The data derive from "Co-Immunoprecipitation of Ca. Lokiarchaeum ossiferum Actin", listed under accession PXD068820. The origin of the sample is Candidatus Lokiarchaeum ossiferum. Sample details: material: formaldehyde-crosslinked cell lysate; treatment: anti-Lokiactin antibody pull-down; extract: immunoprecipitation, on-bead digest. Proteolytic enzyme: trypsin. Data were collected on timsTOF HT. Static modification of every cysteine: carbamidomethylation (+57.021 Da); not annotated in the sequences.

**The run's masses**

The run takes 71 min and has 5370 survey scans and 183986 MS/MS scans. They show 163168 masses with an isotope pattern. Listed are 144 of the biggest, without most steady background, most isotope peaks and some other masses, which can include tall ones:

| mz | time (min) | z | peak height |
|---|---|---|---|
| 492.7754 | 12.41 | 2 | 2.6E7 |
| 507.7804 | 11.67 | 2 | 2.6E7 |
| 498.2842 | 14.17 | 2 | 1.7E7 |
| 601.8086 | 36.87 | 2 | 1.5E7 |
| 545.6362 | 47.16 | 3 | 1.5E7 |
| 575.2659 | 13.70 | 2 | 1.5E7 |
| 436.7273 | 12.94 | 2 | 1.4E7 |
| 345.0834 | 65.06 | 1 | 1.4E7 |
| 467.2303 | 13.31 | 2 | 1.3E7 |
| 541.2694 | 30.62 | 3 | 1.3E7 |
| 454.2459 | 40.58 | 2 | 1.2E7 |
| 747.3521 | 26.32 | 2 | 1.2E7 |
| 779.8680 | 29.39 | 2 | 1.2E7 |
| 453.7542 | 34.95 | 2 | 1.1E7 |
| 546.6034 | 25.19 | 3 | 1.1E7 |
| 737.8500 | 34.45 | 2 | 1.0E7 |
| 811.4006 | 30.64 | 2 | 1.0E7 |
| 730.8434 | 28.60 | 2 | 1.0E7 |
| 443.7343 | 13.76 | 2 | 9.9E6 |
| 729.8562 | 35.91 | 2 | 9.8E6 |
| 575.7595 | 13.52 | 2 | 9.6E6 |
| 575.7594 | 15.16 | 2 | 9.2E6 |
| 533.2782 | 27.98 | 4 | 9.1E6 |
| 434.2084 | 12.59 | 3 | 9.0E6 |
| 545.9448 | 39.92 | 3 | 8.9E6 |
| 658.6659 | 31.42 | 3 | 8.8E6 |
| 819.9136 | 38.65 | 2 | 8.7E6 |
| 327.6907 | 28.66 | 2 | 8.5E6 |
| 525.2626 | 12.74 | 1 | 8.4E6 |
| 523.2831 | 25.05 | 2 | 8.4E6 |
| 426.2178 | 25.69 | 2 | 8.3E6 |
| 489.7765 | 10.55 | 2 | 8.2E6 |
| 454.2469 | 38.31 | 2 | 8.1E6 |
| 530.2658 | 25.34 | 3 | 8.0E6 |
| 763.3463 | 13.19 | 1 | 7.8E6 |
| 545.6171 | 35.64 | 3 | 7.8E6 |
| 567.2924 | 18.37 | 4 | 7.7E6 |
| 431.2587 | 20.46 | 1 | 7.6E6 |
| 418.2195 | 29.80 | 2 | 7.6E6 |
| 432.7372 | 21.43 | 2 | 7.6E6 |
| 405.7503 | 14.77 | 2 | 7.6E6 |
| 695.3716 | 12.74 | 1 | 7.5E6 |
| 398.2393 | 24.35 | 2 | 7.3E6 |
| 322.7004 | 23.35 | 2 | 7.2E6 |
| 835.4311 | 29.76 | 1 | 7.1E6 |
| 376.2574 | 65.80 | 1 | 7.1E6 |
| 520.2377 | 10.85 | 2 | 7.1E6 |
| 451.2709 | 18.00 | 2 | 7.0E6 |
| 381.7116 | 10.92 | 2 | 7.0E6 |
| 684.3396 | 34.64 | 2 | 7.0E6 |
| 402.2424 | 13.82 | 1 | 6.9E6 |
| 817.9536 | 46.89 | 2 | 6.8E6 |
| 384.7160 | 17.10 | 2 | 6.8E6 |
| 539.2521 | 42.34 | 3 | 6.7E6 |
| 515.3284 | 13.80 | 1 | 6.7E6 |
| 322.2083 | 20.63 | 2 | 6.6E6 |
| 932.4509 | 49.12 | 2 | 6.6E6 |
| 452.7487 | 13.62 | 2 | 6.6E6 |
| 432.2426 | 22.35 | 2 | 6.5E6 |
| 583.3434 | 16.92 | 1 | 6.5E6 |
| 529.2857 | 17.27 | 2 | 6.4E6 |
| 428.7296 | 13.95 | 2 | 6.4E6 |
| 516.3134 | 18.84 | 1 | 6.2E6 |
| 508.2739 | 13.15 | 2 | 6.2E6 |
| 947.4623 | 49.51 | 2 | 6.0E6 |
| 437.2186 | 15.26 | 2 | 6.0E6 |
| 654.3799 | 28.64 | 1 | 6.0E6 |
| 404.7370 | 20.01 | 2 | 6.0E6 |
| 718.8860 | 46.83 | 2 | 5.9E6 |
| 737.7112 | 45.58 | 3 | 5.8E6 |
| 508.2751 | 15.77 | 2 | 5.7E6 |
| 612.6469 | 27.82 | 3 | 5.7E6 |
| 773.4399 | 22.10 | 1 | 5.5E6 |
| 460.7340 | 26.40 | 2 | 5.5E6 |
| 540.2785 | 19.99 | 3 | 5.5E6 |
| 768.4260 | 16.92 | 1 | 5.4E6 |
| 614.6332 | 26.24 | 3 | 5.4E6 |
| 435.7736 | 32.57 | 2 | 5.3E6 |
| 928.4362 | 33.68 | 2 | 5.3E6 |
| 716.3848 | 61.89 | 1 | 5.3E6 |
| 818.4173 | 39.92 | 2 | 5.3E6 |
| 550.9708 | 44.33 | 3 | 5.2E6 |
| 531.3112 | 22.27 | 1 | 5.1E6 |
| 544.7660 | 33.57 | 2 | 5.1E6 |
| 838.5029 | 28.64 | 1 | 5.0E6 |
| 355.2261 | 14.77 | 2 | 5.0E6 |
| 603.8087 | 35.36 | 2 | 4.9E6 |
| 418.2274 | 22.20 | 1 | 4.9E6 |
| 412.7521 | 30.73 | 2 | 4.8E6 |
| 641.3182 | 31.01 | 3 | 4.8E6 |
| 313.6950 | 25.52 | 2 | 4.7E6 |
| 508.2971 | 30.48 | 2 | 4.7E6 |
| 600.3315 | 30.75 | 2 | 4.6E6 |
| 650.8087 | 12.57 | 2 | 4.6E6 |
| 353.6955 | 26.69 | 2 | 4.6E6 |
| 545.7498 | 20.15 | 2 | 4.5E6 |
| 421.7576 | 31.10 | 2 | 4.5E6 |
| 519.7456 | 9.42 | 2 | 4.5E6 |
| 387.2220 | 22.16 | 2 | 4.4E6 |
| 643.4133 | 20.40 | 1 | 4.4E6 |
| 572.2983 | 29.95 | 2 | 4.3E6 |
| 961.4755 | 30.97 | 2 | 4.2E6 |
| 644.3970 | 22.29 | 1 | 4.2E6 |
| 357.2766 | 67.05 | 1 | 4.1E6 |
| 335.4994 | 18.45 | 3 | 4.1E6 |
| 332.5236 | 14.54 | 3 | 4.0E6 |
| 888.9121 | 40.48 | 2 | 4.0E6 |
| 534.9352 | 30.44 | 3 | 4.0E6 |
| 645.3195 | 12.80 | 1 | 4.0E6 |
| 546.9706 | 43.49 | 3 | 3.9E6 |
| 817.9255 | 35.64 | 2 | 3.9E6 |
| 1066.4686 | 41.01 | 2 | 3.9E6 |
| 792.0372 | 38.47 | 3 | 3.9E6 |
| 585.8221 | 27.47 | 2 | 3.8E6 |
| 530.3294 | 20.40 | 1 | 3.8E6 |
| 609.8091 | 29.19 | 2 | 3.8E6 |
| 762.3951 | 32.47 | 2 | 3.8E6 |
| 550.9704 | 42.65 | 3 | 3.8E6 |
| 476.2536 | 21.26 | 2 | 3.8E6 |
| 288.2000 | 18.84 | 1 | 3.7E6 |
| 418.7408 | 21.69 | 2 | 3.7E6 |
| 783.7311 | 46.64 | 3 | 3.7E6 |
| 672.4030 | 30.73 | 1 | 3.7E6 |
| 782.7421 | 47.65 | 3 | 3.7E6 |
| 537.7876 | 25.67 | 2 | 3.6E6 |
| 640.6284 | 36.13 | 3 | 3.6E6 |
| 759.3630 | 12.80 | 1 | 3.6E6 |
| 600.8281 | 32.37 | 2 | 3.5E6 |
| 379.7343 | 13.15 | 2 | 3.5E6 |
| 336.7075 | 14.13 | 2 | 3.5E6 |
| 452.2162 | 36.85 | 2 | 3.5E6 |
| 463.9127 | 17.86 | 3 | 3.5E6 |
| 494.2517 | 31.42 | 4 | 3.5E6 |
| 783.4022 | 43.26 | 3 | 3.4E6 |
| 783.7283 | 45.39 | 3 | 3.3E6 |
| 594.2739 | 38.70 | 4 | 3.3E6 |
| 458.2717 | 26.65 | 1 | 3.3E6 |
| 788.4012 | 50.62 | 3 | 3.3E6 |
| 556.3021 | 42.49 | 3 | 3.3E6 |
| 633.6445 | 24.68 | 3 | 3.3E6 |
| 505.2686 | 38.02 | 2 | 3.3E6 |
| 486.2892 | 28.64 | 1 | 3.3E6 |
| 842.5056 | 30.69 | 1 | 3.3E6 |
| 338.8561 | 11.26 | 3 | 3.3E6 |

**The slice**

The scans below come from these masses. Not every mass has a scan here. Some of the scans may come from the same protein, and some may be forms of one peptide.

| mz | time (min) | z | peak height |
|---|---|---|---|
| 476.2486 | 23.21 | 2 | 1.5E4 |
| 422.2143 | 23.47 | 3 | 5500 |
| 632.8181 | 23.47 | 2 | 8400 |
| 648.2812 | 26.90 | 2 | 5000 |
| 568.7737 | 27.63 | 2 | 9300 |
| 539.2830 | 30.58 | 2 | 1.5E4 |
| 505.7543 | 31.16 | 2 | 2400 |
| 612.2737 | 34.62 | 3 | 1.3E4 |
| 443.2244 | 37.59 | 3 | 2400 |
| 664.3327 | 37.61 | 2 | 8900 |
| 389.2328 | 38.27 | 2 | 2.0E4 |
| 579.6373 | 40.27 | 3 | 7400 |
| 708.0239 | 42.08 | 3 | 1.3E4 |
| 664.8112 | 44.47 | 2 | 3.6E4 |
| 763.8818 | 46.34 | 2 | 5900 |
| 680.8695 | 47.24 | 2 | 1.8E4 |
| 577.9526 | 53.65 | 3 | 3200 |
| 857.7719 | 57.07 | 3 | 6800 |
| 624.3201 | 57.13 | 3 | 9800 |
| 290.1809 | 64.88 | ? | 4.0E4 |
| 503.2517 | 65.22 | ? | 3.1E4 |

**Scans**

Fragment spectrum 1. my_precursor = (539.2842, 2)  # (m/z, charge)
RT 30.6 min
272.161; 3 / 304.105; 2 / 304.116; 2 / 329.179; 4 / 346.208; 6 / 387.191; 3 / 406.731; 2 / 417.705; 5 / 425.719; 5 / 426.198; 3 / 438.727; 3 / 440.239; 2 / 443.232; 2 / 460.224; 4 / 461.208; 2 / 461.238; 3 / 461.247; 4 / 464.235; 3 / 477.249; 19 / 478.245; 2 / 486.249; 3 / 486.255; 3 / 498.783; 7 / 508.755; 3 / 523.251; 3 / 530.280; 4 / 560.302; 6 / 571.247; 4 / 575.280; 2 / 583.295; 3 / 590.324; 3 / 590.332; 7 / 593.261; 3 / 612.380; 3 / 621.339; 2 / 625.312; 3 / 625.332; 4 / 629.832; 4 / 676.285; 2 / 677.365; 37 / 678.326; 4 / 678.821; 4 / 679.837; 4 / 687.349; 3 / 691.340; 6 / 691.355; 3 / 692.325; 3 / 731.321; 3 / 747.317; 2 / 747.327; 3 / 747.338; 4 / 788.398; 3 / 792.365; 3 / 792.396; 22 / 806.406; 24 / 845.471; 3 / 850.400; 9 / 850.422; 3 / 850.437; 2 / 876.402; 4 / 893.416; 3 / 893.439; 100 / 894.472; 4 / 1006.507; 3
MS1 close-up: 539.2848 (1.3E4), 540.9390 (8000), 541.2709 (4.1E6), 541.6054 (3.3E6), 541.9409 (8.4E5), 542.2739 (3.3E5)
Putative peptide: AISESIMQAK
Probability: 99%
Peak assignments: b3 (272.16); y3-NH3 (329.18); y3 (346.21); y4-NH3 (460.22); internal-ESIM (461.21); y4 (477.25); prec-H2O++ (530.28); y5 (590.33); y6 (677.37); y7-H2O (788.40); y7 (806.41); y8 (893.44)

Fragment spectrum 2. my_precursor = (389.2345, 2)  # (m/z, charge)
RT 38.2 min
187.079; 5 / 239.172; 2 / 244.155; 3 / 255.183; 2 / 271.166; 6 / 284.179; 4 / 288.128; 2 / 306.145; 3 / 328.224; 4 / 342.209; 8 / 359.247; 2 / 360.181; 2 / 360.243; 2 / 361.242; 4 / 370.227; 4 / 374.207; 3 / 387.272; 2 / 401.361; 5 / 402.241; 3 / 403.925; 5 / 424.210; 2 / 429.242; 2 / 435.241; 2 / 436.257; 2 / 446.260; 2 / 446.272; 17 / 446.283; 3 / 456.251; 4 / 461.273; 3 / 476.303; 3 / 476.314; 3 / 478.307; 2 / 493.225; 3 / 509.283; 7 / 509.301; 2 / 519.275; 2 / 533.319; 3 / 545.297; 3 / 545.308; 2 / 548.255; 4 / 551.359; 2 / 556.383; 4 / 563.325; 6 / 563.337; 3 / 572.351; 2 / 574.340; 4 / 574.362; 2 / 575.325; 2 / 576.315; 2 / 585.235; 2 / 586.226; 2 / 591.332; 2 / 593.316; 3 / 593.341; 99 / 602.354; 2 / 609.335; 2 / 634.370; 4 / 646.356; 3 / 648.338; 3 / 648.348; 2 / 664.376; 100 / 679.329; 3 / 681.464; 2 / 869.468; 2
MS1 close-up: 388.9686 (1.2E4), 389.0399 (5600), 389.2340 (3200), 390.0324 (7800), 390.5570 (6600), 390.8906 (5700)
Putative peptide: LTIGFAR
Probability: 65%
Peak assignments: b3 (328.22); y5 (563.33); y6-H2O (646.36); y6 (664.38)

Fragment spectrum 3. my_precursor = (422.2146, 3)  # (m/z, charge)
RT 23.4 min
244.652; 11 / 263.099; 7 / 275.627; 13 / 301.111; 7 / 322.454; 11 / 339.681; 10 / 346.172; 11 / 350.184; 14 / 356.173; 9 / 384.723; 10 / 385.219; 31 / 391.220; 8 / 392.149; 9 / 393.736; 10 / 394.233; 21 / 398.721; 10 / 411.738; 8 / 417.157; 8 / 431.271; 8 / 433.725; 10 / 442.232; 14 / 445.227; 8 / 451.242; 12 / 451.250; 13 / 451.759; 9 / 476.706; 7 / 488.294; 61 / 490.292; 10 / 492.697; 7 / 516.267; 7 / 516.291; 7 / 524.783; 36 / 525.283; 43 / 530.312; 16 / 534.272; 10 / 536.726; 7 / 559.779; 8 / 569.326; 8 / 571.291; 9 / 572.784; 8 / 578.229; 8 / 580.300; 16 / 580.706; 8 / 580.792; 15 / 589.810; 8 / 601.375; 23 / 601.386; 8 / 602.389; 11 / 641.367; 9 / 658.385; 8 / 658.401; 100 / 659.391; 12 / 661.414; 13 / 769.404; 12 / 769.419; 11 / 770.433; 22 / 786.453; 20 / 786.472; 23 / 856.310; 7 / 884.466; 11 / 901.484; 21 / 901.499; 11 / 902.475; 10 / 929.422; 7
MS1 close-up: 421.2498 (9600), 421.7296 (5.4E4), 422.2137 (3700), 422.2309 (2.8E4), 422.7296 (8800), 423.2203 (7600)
Putative peptide: SEFDQGLGQRK
Probability: 99%
Peak assignments: y4++ (244.65); y7-NH3++ (385.22); y7++ (393.74); y3 (431.27); y8++ (451.25); y4 (488.29); y9-NH3++ (516.27); y9++ (524.78); y9++ isotope (525.28); y10-H2O++ (580.30); y10-NH3++ (580.79); y5 (601.38); y6-NH3 (641.37); y6 (658.40); y7-NH3 (769.42); y7 (786.45); y8-NH3 (884.47); y8 (901.48)

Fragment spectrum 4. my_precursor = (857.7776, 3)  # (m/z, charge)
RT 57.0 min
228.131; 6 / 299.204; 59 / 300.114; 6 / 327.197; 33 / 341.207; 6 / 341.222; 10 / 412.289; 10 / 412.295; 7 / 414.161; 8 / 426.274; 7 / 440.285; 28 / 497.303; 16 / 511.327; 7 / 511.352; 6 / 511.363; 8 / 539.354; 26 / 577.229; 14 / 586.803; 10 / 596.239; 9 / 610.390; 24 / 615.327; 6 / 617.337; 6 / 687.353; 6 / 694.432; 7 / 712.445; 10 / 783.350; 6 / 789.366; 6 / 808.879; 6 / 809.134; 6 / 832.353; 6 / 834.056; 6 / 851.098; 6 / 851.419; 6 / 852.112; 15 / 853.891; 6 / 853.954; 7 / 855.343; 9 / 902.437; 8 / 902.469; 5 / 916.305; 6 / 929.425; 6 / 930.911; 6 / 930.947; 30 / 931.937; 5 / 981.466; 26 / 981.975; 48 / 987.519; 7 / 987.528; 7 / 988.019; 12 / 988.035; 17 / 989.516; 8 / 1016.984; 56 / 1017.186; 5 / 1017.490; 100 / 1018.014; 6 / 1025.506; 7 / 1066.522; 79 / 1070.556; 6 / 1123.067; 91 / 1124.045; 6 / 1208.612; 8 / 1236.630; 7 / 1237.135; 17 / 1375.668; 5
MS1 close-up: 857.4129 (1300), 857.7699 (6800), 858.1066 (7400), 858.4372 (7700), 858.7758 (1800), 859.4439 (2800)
Putative peptide: VGGIIVATGWDEYKPIDGYLGYGK
Probability: 90%
Peak assignments: b4 (327.20); a5 (412.29); b5 (440.29); a6 (511.36); b6 (539.35); b7 (610.39); y12++ (687.35); prec-NH3+++ (852.11); y15++ (902.44); y16++ (930.95); y17++ (981.47); y17++ isotope (981.98); y18++ (1016.98); y18++ isotope (1017.49); b19++ (1018.01); y19++ (1066.52); y20++ (1123.07); y23++ (1236.63); y23++ isotope (1237.14)

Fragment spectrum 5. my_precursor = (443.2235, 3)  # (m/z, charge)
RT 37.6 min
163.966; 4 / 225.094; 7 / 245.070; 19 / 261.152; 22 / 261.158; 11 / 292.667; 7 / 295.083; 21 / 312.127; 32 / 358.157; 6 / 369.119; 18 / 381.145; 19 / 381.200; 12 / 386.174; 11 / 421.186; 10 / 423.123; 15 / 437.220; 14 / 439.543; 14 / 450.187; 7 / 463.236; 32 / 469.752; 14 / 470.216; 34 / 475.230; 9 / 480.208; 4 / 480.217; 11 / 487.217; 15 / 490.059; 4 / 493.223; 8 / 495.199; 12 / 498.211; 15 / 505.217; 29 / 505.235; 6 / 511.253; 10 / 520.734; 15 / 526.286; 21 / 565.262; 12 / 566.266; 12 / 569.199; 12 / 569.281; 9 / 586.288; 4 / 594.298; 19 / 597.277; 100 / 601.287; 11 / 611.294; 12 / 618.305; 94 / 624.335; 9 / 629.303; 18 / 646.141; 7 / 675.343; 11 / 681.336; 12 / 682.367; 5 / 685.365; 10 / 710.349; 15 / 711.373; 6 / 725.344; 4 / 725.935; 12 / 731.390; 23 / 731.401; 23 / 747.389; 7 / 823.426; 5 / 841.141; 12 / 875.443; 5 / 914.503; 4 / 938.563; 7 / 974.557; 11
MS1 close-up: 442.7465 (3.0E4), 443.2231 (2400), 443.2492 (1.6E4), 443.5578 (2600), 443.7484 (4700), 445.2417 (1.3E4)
Putative peptide: SHSWVLLDENK
Probability: 99%
Peak assignments: b2 (225.09); y2 (261.16); b3 (312.13); internal-LDE (358.16); prec-H2O+++ (437.22); b4-H2O (480.21); y4-H2O (487.22); b4 (498.21); y4 (505.22); a5 (569.28); b5 (597.28); y5-NH3 (601.29); y5 (618.31); a6 (682.37); b6 (710.35); y6 (731.39); b7 (823.43)

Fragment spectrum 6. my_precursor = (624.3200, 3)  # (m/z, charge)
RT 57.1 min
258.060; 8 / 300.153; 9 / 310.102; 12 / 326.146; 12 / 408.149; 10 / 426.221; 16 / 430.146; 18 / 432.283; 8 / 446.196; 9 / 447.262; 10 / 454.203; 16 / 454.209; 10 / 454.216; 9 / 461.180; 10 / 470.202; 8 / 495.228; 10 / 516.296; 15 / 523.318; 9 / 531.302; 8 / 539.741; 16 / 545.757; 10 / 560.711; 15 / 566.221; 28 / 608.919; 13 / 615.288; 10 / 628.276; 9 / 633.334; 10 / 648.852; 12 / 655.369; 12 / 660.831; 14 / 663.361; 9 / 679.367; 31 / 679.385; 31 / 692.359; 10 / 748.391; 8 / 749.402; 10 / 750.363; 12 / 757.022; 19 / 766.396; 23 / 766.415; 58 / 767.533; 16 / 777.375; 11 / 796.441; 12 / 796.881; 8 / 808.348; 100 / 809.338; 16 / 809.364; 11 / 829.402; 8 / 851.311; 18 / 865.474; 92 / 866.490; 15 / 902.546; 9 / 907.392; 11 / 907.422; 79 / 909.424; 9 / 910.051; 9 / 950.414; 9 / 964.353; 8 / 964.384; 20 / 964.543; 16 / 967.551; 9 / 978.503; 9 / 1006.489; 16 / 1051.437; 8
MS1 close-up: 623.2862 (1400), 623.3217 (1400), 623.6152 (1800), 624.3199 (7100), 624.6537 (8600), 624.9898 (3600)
Putative peptide: THDPDLEVVVSYIDIR
Probability: 90%
Peak assignments: a3 (326.15); b8++ (454.21); b5 (566.22); y5 (679.39); y6-H2O (748.39); y6 (766.42); b7 (808.35); y7 (865.47); b8 (907.42); y8 (964.54); b9 (1006.49)

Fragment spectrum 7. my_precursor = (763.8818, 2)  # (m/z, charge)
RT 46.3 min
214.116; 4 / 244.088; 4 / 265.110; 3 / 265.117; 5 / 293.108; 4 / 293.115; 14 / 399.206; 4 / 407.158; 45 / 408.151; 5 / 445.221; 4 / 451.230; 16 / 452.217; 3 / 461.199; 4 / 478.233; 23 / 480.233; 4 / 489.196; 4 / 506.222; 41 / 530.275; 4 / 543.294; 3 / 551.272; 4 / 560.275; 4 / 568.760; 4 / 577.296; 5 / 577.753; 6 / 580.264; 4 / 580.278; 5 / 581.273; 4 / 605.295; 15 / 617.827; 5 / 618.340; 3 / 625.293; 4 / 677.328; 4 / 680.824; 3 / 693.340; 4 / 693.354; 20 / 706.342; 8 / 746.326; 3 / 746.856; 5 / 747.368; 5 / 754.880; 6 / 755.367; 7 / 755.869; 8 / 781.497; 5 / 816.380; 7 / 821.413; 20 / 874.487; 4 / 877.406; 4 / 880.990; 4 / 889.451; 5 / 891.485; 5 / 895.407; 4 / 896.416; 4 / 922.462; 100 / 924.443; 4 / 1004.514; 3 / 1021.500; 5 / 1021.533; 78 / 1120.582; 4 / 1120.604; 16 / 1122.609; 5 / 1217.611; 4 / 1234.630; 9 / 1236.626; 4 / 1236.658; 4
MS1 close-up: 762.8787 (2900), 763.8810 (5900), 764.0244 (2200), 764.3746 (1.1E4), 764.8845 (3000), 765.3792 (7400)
Putative peptide: YENVVTQLEFER
Probability: 99%
Peak assignments: a2 (265.12); b2 (293.12); b3 (407.16); y3 (451.23); a4 (478.23); b4-NH3 (489.20); b4 (506.22); a5 (577.30); y4 (580.28); b5 (605.30); y10++ (617.83); y5 (693.35); b6 (706.34); prec-H2O++ (754.88); prec-NH3++ (755.37); prec-NH3++ isotope (755.87); b7-H2O (816.38); y6 (821.41); y7 (922.46); y8-NH3 (1004.51); y8 (1021.53); y9 (1120.60); y10-NH3 (1217.61); y10 (1234.63)

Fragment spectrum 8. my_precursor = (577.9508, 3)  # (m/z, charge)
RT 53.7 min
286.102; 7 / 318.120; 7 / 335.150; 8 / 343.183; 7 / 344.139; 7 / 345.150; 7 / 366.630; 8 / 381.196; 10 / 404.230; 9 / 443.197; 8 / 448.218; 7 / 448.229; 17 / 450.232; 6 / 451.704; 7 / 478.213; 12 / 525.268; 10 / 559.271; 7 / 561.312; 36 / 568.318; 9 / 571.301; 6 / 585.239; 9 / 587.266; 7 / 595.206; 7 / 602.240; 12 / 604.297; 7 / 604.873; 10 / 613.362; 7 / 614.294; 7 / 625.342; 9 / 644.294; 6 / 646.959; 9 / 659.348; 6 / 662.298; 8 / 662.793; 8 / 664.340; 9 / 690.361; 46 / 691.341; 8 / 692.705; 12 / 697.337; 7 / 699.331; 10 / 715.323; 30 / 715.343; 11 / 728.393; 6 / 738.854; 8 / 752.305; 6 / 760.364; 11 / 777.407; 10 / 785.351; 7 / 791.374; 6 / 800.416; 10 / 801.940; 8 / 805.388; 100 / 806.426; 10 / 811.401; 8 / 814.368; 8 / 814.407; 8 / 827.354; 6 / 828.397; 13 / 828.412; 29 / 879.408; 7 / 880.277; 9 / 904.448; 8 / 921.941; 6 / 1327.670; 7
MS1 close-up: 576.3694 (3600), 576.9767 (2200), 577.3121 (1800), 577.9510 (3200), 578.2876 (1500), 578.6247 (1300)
Putative peptide: ITQEDGALVDEILCR
Probability: 90%
Peak assignments: y2-NH3 (318.12); y2 (335.15); y3 (448.23); a5 (559.27); y4 (561.31); b5 (587.27); b6 (644.29); y5 (690.36); b7 (715.32); a8 (800.42); y6 (805.39); b8 (828.41); y7 (904.45)

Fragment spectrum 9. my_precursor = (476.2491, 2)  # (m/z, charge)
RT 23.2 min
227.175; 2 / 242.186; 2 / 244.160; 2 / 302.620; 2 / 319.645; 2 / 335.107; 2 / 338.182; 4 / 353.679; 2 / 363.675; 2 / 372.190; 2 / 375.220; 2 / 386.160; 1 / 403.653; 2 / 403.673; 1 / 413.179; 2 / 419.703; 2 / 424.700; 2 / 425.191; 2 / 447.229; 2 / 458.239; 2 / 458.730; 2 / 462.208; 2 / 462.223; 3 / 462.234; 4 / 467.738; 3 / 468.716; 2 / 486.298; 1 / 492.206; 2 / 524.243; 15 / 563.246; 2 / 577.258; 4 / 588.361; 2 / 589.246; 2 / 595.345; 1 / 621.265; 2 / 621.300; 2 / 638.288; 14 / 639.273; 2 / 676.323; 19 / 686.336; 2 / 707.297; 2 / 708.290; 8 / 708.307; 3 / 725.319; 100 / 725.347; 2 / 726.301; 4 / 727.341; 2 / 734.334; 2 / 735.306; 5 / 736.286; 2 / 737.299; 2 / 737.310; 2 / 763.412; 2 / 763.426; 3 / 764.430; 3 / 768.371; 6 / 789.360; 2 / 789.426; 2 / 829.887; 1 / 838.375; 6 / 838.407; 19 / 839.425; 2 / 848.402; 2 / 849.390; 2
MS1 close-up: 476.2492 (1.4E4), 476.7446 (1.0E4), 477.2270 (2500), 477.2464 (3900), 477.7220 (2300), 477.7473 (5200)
Putative peptide: LLSNGEYR
Probability: 85%
Peak assignments: b2 (227.18); y5++ (319.65); y2 (338.18); y7++ (419.70); prec-NH3++ (467.74); y4 (524.24); y5-NH3 (621.27); y5 (638.29); y6-NH3 (708.29); y6 (725.32); y7 (838.41)

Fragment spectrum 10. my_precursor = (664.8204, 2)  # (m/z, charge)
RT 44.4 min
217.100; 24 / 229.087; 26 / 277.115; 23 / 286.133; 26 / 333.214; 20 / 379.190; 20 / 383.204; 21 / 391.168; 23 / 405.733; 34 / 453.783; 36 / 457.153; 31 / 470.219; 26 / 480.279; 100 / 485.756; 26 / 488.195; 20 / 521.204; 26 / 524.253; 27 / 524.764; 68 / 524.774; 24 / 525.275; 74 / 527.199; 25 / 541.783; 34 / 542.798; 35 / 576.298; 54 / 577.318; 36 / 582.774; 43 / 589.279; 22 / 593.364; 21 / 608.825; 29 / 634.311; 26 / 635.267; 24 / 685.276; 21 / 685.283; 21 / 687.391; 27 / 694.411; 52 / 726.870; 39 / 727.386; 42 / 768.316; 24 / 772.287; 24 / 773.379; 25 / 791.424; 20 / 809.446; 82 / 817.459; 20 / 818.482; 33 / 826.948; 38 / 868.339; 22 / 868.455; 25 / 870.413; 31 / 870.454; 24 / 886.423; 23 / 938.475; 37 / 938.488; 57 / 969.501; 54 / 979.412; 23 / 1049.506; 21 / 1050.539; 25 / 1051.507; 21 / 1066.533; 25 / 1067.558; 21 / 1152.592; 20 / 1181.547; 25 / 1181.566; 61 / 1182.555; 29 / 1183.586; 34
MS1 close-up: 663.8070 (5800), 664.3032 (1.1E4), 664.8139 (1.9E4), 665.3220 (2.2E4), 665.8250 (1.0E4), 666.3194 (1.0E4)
Putative peptide: FDQEDTLFSVK
Probability: 99%
Peak assignments: y3 (333.21); b3 (391.17); y4 (480.28); y9-H2O++ (524.76); y10-NH3++ (582.77); y5 (593.36); y6 (694.41); y7-H2O (791.42); y7 (809.45); y8 (938.49); b8-NH3 (979.41); y9-NH3 (1049.51); y9 (1066.53); y10 (1181.57); b10 (1182.56)

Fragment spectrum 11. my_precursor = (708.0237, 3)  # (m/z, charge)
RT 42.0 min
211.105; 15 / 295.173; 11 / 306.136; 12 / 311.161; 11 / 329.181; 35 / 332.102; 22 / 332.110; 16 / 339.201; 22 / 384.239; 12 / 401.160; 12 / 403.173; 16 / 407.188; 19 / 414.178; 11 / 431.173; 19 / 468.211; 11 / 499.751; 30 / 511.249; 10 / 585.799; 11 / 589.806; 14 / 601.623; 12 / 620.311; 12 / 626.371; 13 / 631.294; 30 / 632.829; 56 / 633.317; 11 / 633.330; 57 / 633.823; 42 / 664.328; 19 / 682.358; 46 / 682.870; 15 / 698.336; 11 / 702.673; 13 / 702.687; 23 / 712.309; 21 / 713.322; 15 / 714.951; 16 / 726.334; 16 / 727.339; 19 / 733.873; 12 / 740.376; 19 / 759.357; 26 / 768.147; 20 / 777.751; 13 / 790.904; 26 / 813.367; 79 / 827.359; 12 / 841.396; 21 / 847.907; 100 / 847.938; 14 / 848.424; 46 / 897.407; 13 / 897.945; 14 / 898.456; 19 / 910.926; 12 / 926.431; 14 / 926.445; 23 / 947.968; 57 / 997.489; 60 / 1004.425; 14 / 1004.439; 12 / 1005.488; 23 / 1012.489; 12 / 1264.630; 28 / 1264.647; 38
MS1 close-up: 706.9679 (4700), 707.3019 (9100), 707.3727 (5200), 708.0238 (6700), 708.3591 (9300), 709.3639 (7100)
Putative peptide: LNTVDTDVPGIALSGACHGPK
Probability: 99%
Peak assignments: b2-NH3 (211.11); b3 (329.18); internal-DTD (332.11); internal-PGIA (339.20); y8++ (407.19); y13++ (632.83); y13++ isotope (633.33); y14++ (682.36); y7 (726.33); b7 (759.36); y8 (813.37); b8-NH3 (841.40); y17++ (847.91); y9 (926.45); y19++ (947.97); y10 (997.49); b10 (1012.49); y13 (1264.65)

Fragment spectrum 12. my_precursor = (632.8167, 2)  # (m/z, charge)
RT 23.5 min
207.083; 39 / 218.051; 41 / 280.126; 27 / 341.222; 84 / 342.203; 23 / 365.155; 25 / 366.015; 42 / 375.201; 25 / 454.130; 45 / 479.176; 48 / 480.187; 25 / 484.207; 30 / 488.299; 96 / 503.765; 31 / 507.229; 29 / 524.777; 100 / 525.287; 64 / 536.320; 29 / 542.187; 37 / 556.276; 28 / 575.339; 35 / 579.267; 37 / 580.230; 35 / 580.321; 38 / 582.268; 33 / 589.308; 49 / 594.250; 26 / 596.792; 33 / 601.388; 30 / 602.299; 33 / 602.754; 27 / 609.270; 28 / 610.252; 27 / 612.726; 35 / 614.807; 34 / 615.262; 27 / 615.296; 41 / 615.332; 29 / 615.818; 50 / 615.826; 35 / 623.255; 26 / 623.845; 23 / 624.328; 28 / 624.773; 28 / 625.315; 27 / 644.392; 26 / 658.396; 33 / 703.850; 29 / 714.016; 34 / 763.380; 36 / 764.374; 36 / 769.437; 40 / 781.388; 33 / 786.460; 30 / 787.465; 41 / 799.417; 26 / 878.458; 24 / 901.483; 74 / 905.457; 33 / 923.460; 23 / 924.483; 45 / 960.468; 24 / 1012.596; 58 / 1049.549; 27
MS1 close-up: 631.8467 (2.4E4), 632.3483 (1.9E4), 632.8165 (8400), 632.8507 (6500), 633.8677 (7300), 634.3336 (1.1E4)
Same neutral mass as scan 3, at another charge and at about the same time. Shared peaks include scan 3's y4, y5, y6, y7, y8 and y9++.
Putative peptide: SEFDQGLGQRK
Probability: 99%
Peak assignments: b4 (479.18); y4 (488.30); y9++ (524.78); y10++ (589.31); y5 (601.39); y6 (658.40); y7-NH3 (769.44); y7 (786.46); y8 (901.48)

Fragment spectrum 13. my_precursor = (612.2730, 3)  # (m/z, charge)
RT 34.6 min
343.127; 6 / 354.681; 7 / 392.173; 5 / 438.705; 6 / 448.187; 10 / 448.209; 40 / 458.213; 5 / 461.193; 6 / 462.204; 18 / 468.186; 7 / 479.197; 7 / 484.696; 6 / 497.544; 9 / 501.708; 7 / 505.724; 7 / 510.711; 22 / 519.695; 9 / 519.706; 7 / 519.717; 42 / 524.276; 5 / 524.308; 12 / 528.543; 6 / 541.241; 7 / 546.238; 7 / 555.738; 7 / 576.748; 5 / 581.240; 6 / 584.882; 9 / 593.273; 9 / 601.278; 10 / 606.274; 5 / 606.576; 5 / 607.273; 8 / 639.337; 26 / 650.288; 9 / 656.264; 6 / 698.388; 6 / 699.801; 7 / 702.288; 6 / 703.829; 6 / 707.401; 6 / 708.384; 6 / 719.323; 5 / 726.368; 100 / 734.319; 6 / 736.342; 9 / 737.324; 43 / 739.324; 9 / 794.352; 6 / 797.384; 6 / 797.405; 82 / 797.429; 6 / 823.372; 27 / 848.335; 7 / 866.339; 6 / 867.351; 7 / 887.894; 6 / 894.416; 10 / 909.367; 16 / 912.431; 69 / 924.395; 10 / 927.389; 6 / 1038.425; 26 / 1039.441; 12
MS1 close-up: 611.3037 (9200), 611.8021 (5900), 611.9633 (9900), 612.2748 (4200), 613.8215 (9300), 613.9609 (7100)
Putative peptide: ATQHPDSWDASDLYTK
Probability: 99%
Peak assignments: y6-H2O++ (354.68); y8-NH3++ (448.21); b8++ (462.20); b9-H2O++ (510.71); b9++ (519.72); y4 (524.31); y9-NH3++ (541.24); b10-H2O++ (546.24); y10++ (593.27); prec-H2O+++ (606.27); y5 (639.34); b6 (650.29); b12++ (656.26); y6 (726.37); b7 (737.32); y7 (797.41); y8-H2O (894.42); y8 (912.43); b9 (1038.43)

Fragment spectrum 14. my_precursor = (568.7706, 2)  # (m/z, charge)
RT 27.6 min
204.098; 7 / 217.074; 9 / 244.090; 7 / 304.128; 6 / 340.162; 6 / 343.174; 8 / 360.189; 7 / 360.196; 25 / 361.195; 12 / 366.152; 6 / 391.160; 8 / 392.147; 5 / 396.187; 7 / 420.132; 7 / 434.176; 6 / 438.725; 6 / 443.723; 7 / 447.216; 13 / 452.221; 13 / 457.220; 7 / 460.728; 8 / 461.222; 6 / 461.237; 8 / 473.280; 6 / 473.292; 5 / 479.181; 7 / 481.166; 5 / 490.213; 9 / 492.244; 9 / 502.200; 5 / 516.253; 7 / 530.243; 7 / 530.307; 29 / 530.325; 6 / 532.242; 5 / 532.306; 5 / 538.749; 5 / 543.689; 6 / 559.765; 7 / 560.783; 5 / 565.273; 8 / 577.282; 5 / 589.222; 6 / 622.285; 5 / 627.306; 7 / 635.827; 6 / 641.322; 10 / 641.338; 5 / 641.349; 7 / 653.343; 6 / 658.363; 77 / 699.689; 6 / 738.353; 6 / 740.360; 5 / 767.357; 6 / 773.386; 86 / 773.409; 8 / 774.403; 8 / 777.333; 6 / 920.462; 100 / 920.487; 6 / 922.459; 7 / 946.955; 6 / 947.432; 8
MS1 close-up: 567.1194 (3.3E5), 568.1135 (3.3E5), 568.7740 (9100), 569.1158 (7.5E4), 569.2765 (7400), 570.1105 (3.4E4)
Compared with scan 12, this peptide measures about 128.09 Da lighter. Recurring here: scan 12's b4. Shifted by that mass, divided by the ion's charge: scan 12's y6 to 530.31 (y5 here), y7 to 658.36 (y6 here), y8 to 773.39 (y7 here), y9++ to 460.73 (y8++ here).
Putative peptide: SEFDQGLGQR
Probability: 99%
Peak assignments: internal-DQ (244.09); y3-NH3 (343.17); y3 (360.20); internal-FDQ (391.16); y8-NH3++ (452.22); y8++ (460.73); y4 (473.28); b4 (479.18); y9-H2O++ (516.25); y5 (530.31); prec-H2O++ (559.77); b5-H2O (589.22); y6-NH3 (641.34); y6 (658.36); y7 (773.39); b7 (777.33); y8 (920.46)

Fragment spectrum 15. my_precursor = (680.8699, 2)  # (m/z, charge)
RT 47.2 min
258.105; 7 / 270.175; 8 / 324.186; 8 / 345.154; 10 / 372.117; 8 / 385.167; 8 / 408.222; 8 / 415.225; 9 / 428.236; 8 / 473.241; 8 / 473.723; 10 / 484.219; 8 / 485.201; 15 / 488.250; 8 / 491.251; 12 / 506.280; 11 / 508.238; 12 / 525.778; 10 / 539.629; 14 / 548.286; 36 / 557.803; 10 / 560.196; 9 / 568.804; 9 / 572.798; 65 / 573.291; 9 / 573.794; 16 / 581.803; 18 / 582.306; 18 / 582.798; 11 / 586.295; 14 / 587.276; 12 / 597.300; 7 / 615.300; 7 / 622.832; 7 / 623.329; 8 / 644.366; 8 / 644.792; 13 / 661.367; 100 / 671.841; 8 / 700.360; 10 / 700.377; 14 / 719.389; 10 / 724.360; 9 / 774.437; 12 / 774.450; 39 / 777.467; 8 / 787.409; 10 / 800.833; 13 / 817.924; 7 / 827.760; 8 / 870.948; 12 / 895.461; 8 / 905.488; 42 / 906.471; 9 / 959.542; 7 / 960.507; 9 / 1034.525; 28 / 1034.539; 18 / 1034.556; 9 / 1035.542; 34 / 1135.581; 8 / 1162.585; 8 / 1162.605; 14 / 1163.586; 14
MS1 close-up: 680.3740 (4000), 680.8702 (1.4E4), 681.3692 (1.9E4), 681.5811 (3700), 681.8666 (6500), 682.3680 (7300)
Putative peptide: VVQEMILGMGGVK
Probability: 99%
Peak assignments: y6 (548.29); y11-H2O++ (572.80); y11-NH3++ (573.29); y11++ (581.80); y11++ isotope (582.31); b5 (587.28); y12-NH3++ (622.83); y12-NH3++ isotope (623.33); y7 (661.37); b6 (700.38); y8 (774.45); y9 (905.49); y10 (1034.54); y11 (1162.61)

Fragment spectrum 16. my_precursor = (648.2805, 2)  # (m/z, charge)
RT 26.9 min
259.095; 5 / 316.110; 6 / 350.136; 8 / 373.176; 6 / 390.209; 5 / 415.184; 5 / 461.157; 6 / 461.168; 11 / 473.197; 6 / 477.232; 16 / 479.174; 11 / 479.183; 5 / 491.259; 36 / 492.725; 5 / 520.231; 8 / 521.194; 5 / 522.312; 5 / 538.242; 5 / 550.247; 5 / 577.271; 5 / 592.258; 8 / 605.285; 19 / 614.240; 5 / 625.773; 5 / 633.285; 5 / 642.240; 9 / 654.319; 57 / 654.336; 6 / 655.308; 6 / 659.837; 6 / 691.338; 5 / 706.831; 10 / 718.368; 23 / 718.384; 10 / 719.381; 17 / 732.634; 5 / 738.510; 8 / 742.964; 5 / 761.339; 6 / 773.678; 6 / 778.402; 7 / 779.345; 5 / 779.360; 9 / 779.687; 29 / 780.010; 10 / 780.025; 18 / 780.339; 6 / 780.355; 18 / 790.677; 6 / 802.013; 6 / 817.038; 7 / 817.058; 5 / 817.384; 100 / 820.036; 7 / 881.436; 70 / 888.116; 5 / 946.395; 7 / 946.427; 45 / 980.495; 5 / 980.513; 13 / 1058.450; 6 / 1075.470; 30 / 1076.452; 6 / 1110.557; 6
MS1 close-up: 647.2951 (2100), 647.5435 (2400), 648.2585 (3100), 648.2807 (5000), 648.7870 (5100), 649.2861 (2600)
Putative peptide: GYEEYYTQSR
Probability: 99%
Peak assignments: internal-EE (259.10); b3 (350.14); y3 (390.21); b4-H2O (461.17); b4 (479.17); y4 (491.26); y8++ (538.24); b5 (642.24); y5 (654.32); y6 (817.38); y7 (946.43); y8-NH3 (1058.45); y8 (1075.47)

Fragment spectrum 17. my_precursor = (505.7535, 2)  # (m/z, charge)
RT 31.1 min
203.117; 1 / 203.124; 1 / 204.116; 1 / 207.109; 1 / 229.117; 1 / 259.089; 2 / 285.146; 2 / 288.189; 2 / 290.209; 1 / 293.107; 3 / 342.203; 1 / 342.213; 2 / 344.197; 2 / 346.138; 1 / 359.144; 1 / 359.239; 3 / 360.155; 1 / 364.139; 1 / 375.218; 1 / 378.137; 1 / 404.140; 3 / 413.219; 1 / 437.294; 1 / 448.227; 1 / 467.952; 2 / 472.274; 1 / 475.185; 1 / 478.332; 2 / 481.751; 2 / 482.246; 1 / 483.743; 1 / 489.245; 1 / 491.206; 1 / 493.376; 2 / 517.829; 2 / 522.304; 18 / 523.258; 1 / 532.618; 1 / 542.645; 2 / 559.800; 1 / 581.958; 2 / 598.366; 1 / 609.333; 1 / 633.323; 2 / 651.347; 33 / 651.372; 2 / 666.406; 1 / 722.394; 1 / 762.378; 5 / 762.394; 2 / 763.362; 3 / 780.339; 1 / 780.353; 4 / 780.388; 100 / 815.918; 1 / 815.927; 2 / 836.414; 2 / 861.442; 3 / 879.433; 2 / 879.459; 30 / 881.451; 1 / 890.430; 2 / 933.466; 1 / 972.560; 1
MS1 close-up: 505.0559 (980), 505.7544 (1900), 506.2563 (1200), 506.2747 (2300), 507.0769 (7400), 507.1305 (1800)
Putative peptide: MVEEYALR
Probability: 99%
Peak assignments: a2 (203.12); internal-VE (229.12); y3-NH3 (342.21); y3 (359.24); b3 (360.16); y4 (522.30); y5 (651.35); y6-H2O (762.38); y6-NH3 (763.36); y6 (780.39); y7-H2O (861.44); y7 (879.46)

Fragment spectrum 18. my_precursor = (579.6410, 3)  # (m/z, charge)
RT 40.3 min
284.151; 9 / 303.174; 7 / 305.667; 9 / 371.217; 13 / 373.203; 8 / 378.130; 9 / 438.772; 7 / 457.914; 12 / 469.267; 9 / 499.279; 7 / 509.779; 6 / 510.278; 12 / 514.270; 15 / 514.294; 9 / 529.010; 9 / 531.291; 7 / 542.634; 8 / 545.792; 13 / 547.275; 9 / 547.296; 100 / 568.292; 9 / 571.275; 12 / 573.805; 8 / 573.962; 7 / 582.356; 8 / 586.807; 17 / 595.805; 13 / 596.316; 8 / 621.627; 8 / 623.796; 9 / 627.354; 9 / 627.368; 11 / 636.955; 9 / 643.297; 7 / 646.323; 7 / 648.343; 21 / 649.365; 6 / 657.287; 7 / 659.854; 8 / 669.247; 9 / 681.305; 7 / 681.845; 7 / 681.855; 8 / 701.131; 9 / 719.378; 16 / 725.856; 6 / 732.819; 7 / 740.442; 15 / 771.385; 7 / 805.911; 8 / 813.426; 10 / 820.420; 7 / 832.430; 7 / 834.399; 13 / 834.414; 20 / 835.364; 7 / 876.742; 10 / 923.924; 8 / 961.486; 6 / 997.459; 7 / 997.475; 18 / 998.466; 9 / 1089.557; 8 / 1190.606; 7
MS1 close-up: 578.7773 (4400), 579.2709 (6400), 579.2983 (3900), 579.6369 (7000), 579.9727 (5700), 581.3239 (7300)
Putative peptide: KFTHILYDATPFQR
Probability: 99%
Peak assignments: y2 (303.17); b5-NH3++ (305.67); b8++ (509.78); b4 (514.27); y9-NH3++ (547.28); y4 (547.30); prec-NH3+++ (573.96); b10-H2O++ (586.81); b10++ (595.81); b5 (627.37); y5 (648.34); y6 (719.38); b6 (740.44); y7 (834.41); y8 (997.48); b9 (1089.56); b10 (1190.61)

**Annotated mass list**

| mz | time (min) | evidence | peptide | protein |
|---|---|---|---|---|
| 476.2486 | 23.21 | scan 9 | LLSNGEYR | CoB--CoM heterodisulfide reductase iron-sulfur subunit A (A0ABY6HYB2) |
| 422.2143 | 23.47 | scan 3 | SEFDQGLGQRK | CoB--CoM heterodisulfide reductase iron-sulfur subunit A (A0ABY6HYB2) |
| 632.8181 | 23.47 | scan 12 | SEFDQGLGQRK | CoB--CoM heterodisulfide reductase iron-sulfur subunit A (A0ABY6HYB2) |
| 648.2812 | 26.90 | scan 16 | GYEEYYTQSR | CoB--CoM heterodisulfide reductase iron-sulfur subunit A (A0ABY6HYB2) |
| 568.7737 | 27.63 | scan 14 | SEFDQGLGQR | CoB--CoM heterodisulfide reductase iron-sulfur subunit A (A0ABY6HYB2) |
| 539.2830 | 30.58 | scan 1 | AISESIMQAK | CoB--CoM heterodisulfide reductase iron-sulfur subunit A (A0ABY6HYB2) |
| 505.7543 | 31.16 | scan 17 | MVEEYALR | glycogen phosphorylase (A0ABY6HNY2) |
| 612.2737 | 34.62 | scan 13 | ATQHPDSWDASDLYTK | glycogen phosphorylase (A0ABY6HNY2) |
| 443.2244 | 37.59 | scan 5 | SHSWVLLDENK | glycogen phosphorylase (A0ABY6HNY2) |
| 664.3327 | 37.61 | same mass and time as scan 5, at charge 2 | SHSWVLLDENK | glycogen phosphorylase (A0ABY6HNY2) |
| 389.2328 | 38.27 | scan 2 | LTIGFAR (uncertain) | glycogen phosphorylase (A0ABY6HNY2), if the peptide is right |
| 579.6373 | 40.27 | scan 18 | KFTHILYDATPFQR | glycogen phosphorylase (A0ABY6HNY2) |
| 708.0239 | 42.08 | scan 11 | LNTVDTDVPGIALSGACHGPK | CoB--CoM heterodisulfide reductase iron-sulfur subunit A (A0ABY6HYB2) |
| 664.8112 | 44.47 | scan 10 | FDQEDTLFSVK | CoB--CoM heterodisulfide reductase iron-sulfur subunit A (A0ABY6HYB2) |
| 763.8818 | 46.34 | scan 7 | YENVVTQLEFER | CoB--CoM heterodisulfide reductase iron-sulfur subunit A (A0ABY6HYB2) |
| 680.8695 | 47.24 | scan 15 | VVQEMILGMGGVK | glycogen phosphorylase (A0ABY6HNY2) |
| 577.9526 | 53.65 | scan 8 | ITQEDGALVDEILCR | CoB--CoM heterodisulfide reductase iron-sulfur subunit A (A0ABY6HYB2) |
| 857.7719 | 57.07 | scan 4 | VGGIIVATGWDEYKPIDGYLGYGK | CoB--CoM heterodisulfide reductase iron-sulfur subunit A (A0ABY6HYB2) |
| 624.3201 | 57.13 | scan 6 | THDPDLEVVVSYIDIR | CoB--CoM heterodisulfide reductase iron-sulfur subunit A (A0ABY6HYB2) |
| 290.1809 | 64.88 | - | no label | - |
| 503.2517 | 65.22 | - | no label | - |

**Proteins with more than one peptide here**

- Scans 1, 3, 4, 6, 7, 8, 9, 10, 11, 12, 14 and 16: 11 peptides of CoB--CoM heterodisulfide reductase iron-sulfur subunit A (NEF87_004621, A0ABY6HYB2). These scans cover residues 59-69, 107-153, 212-227, 232-241, 322-352, 361-368 and 398-412 of its 454 residues.
- Scans 5, 13, 15, 17 and 18: 5 peptides of glycogen phosphorylase (NEF87_001504, A0ABY6HNY2). These scans cover residues 134-160, 339-349, 496-511 and 546-553 of its 569 residues. Scan 2 may belong here too.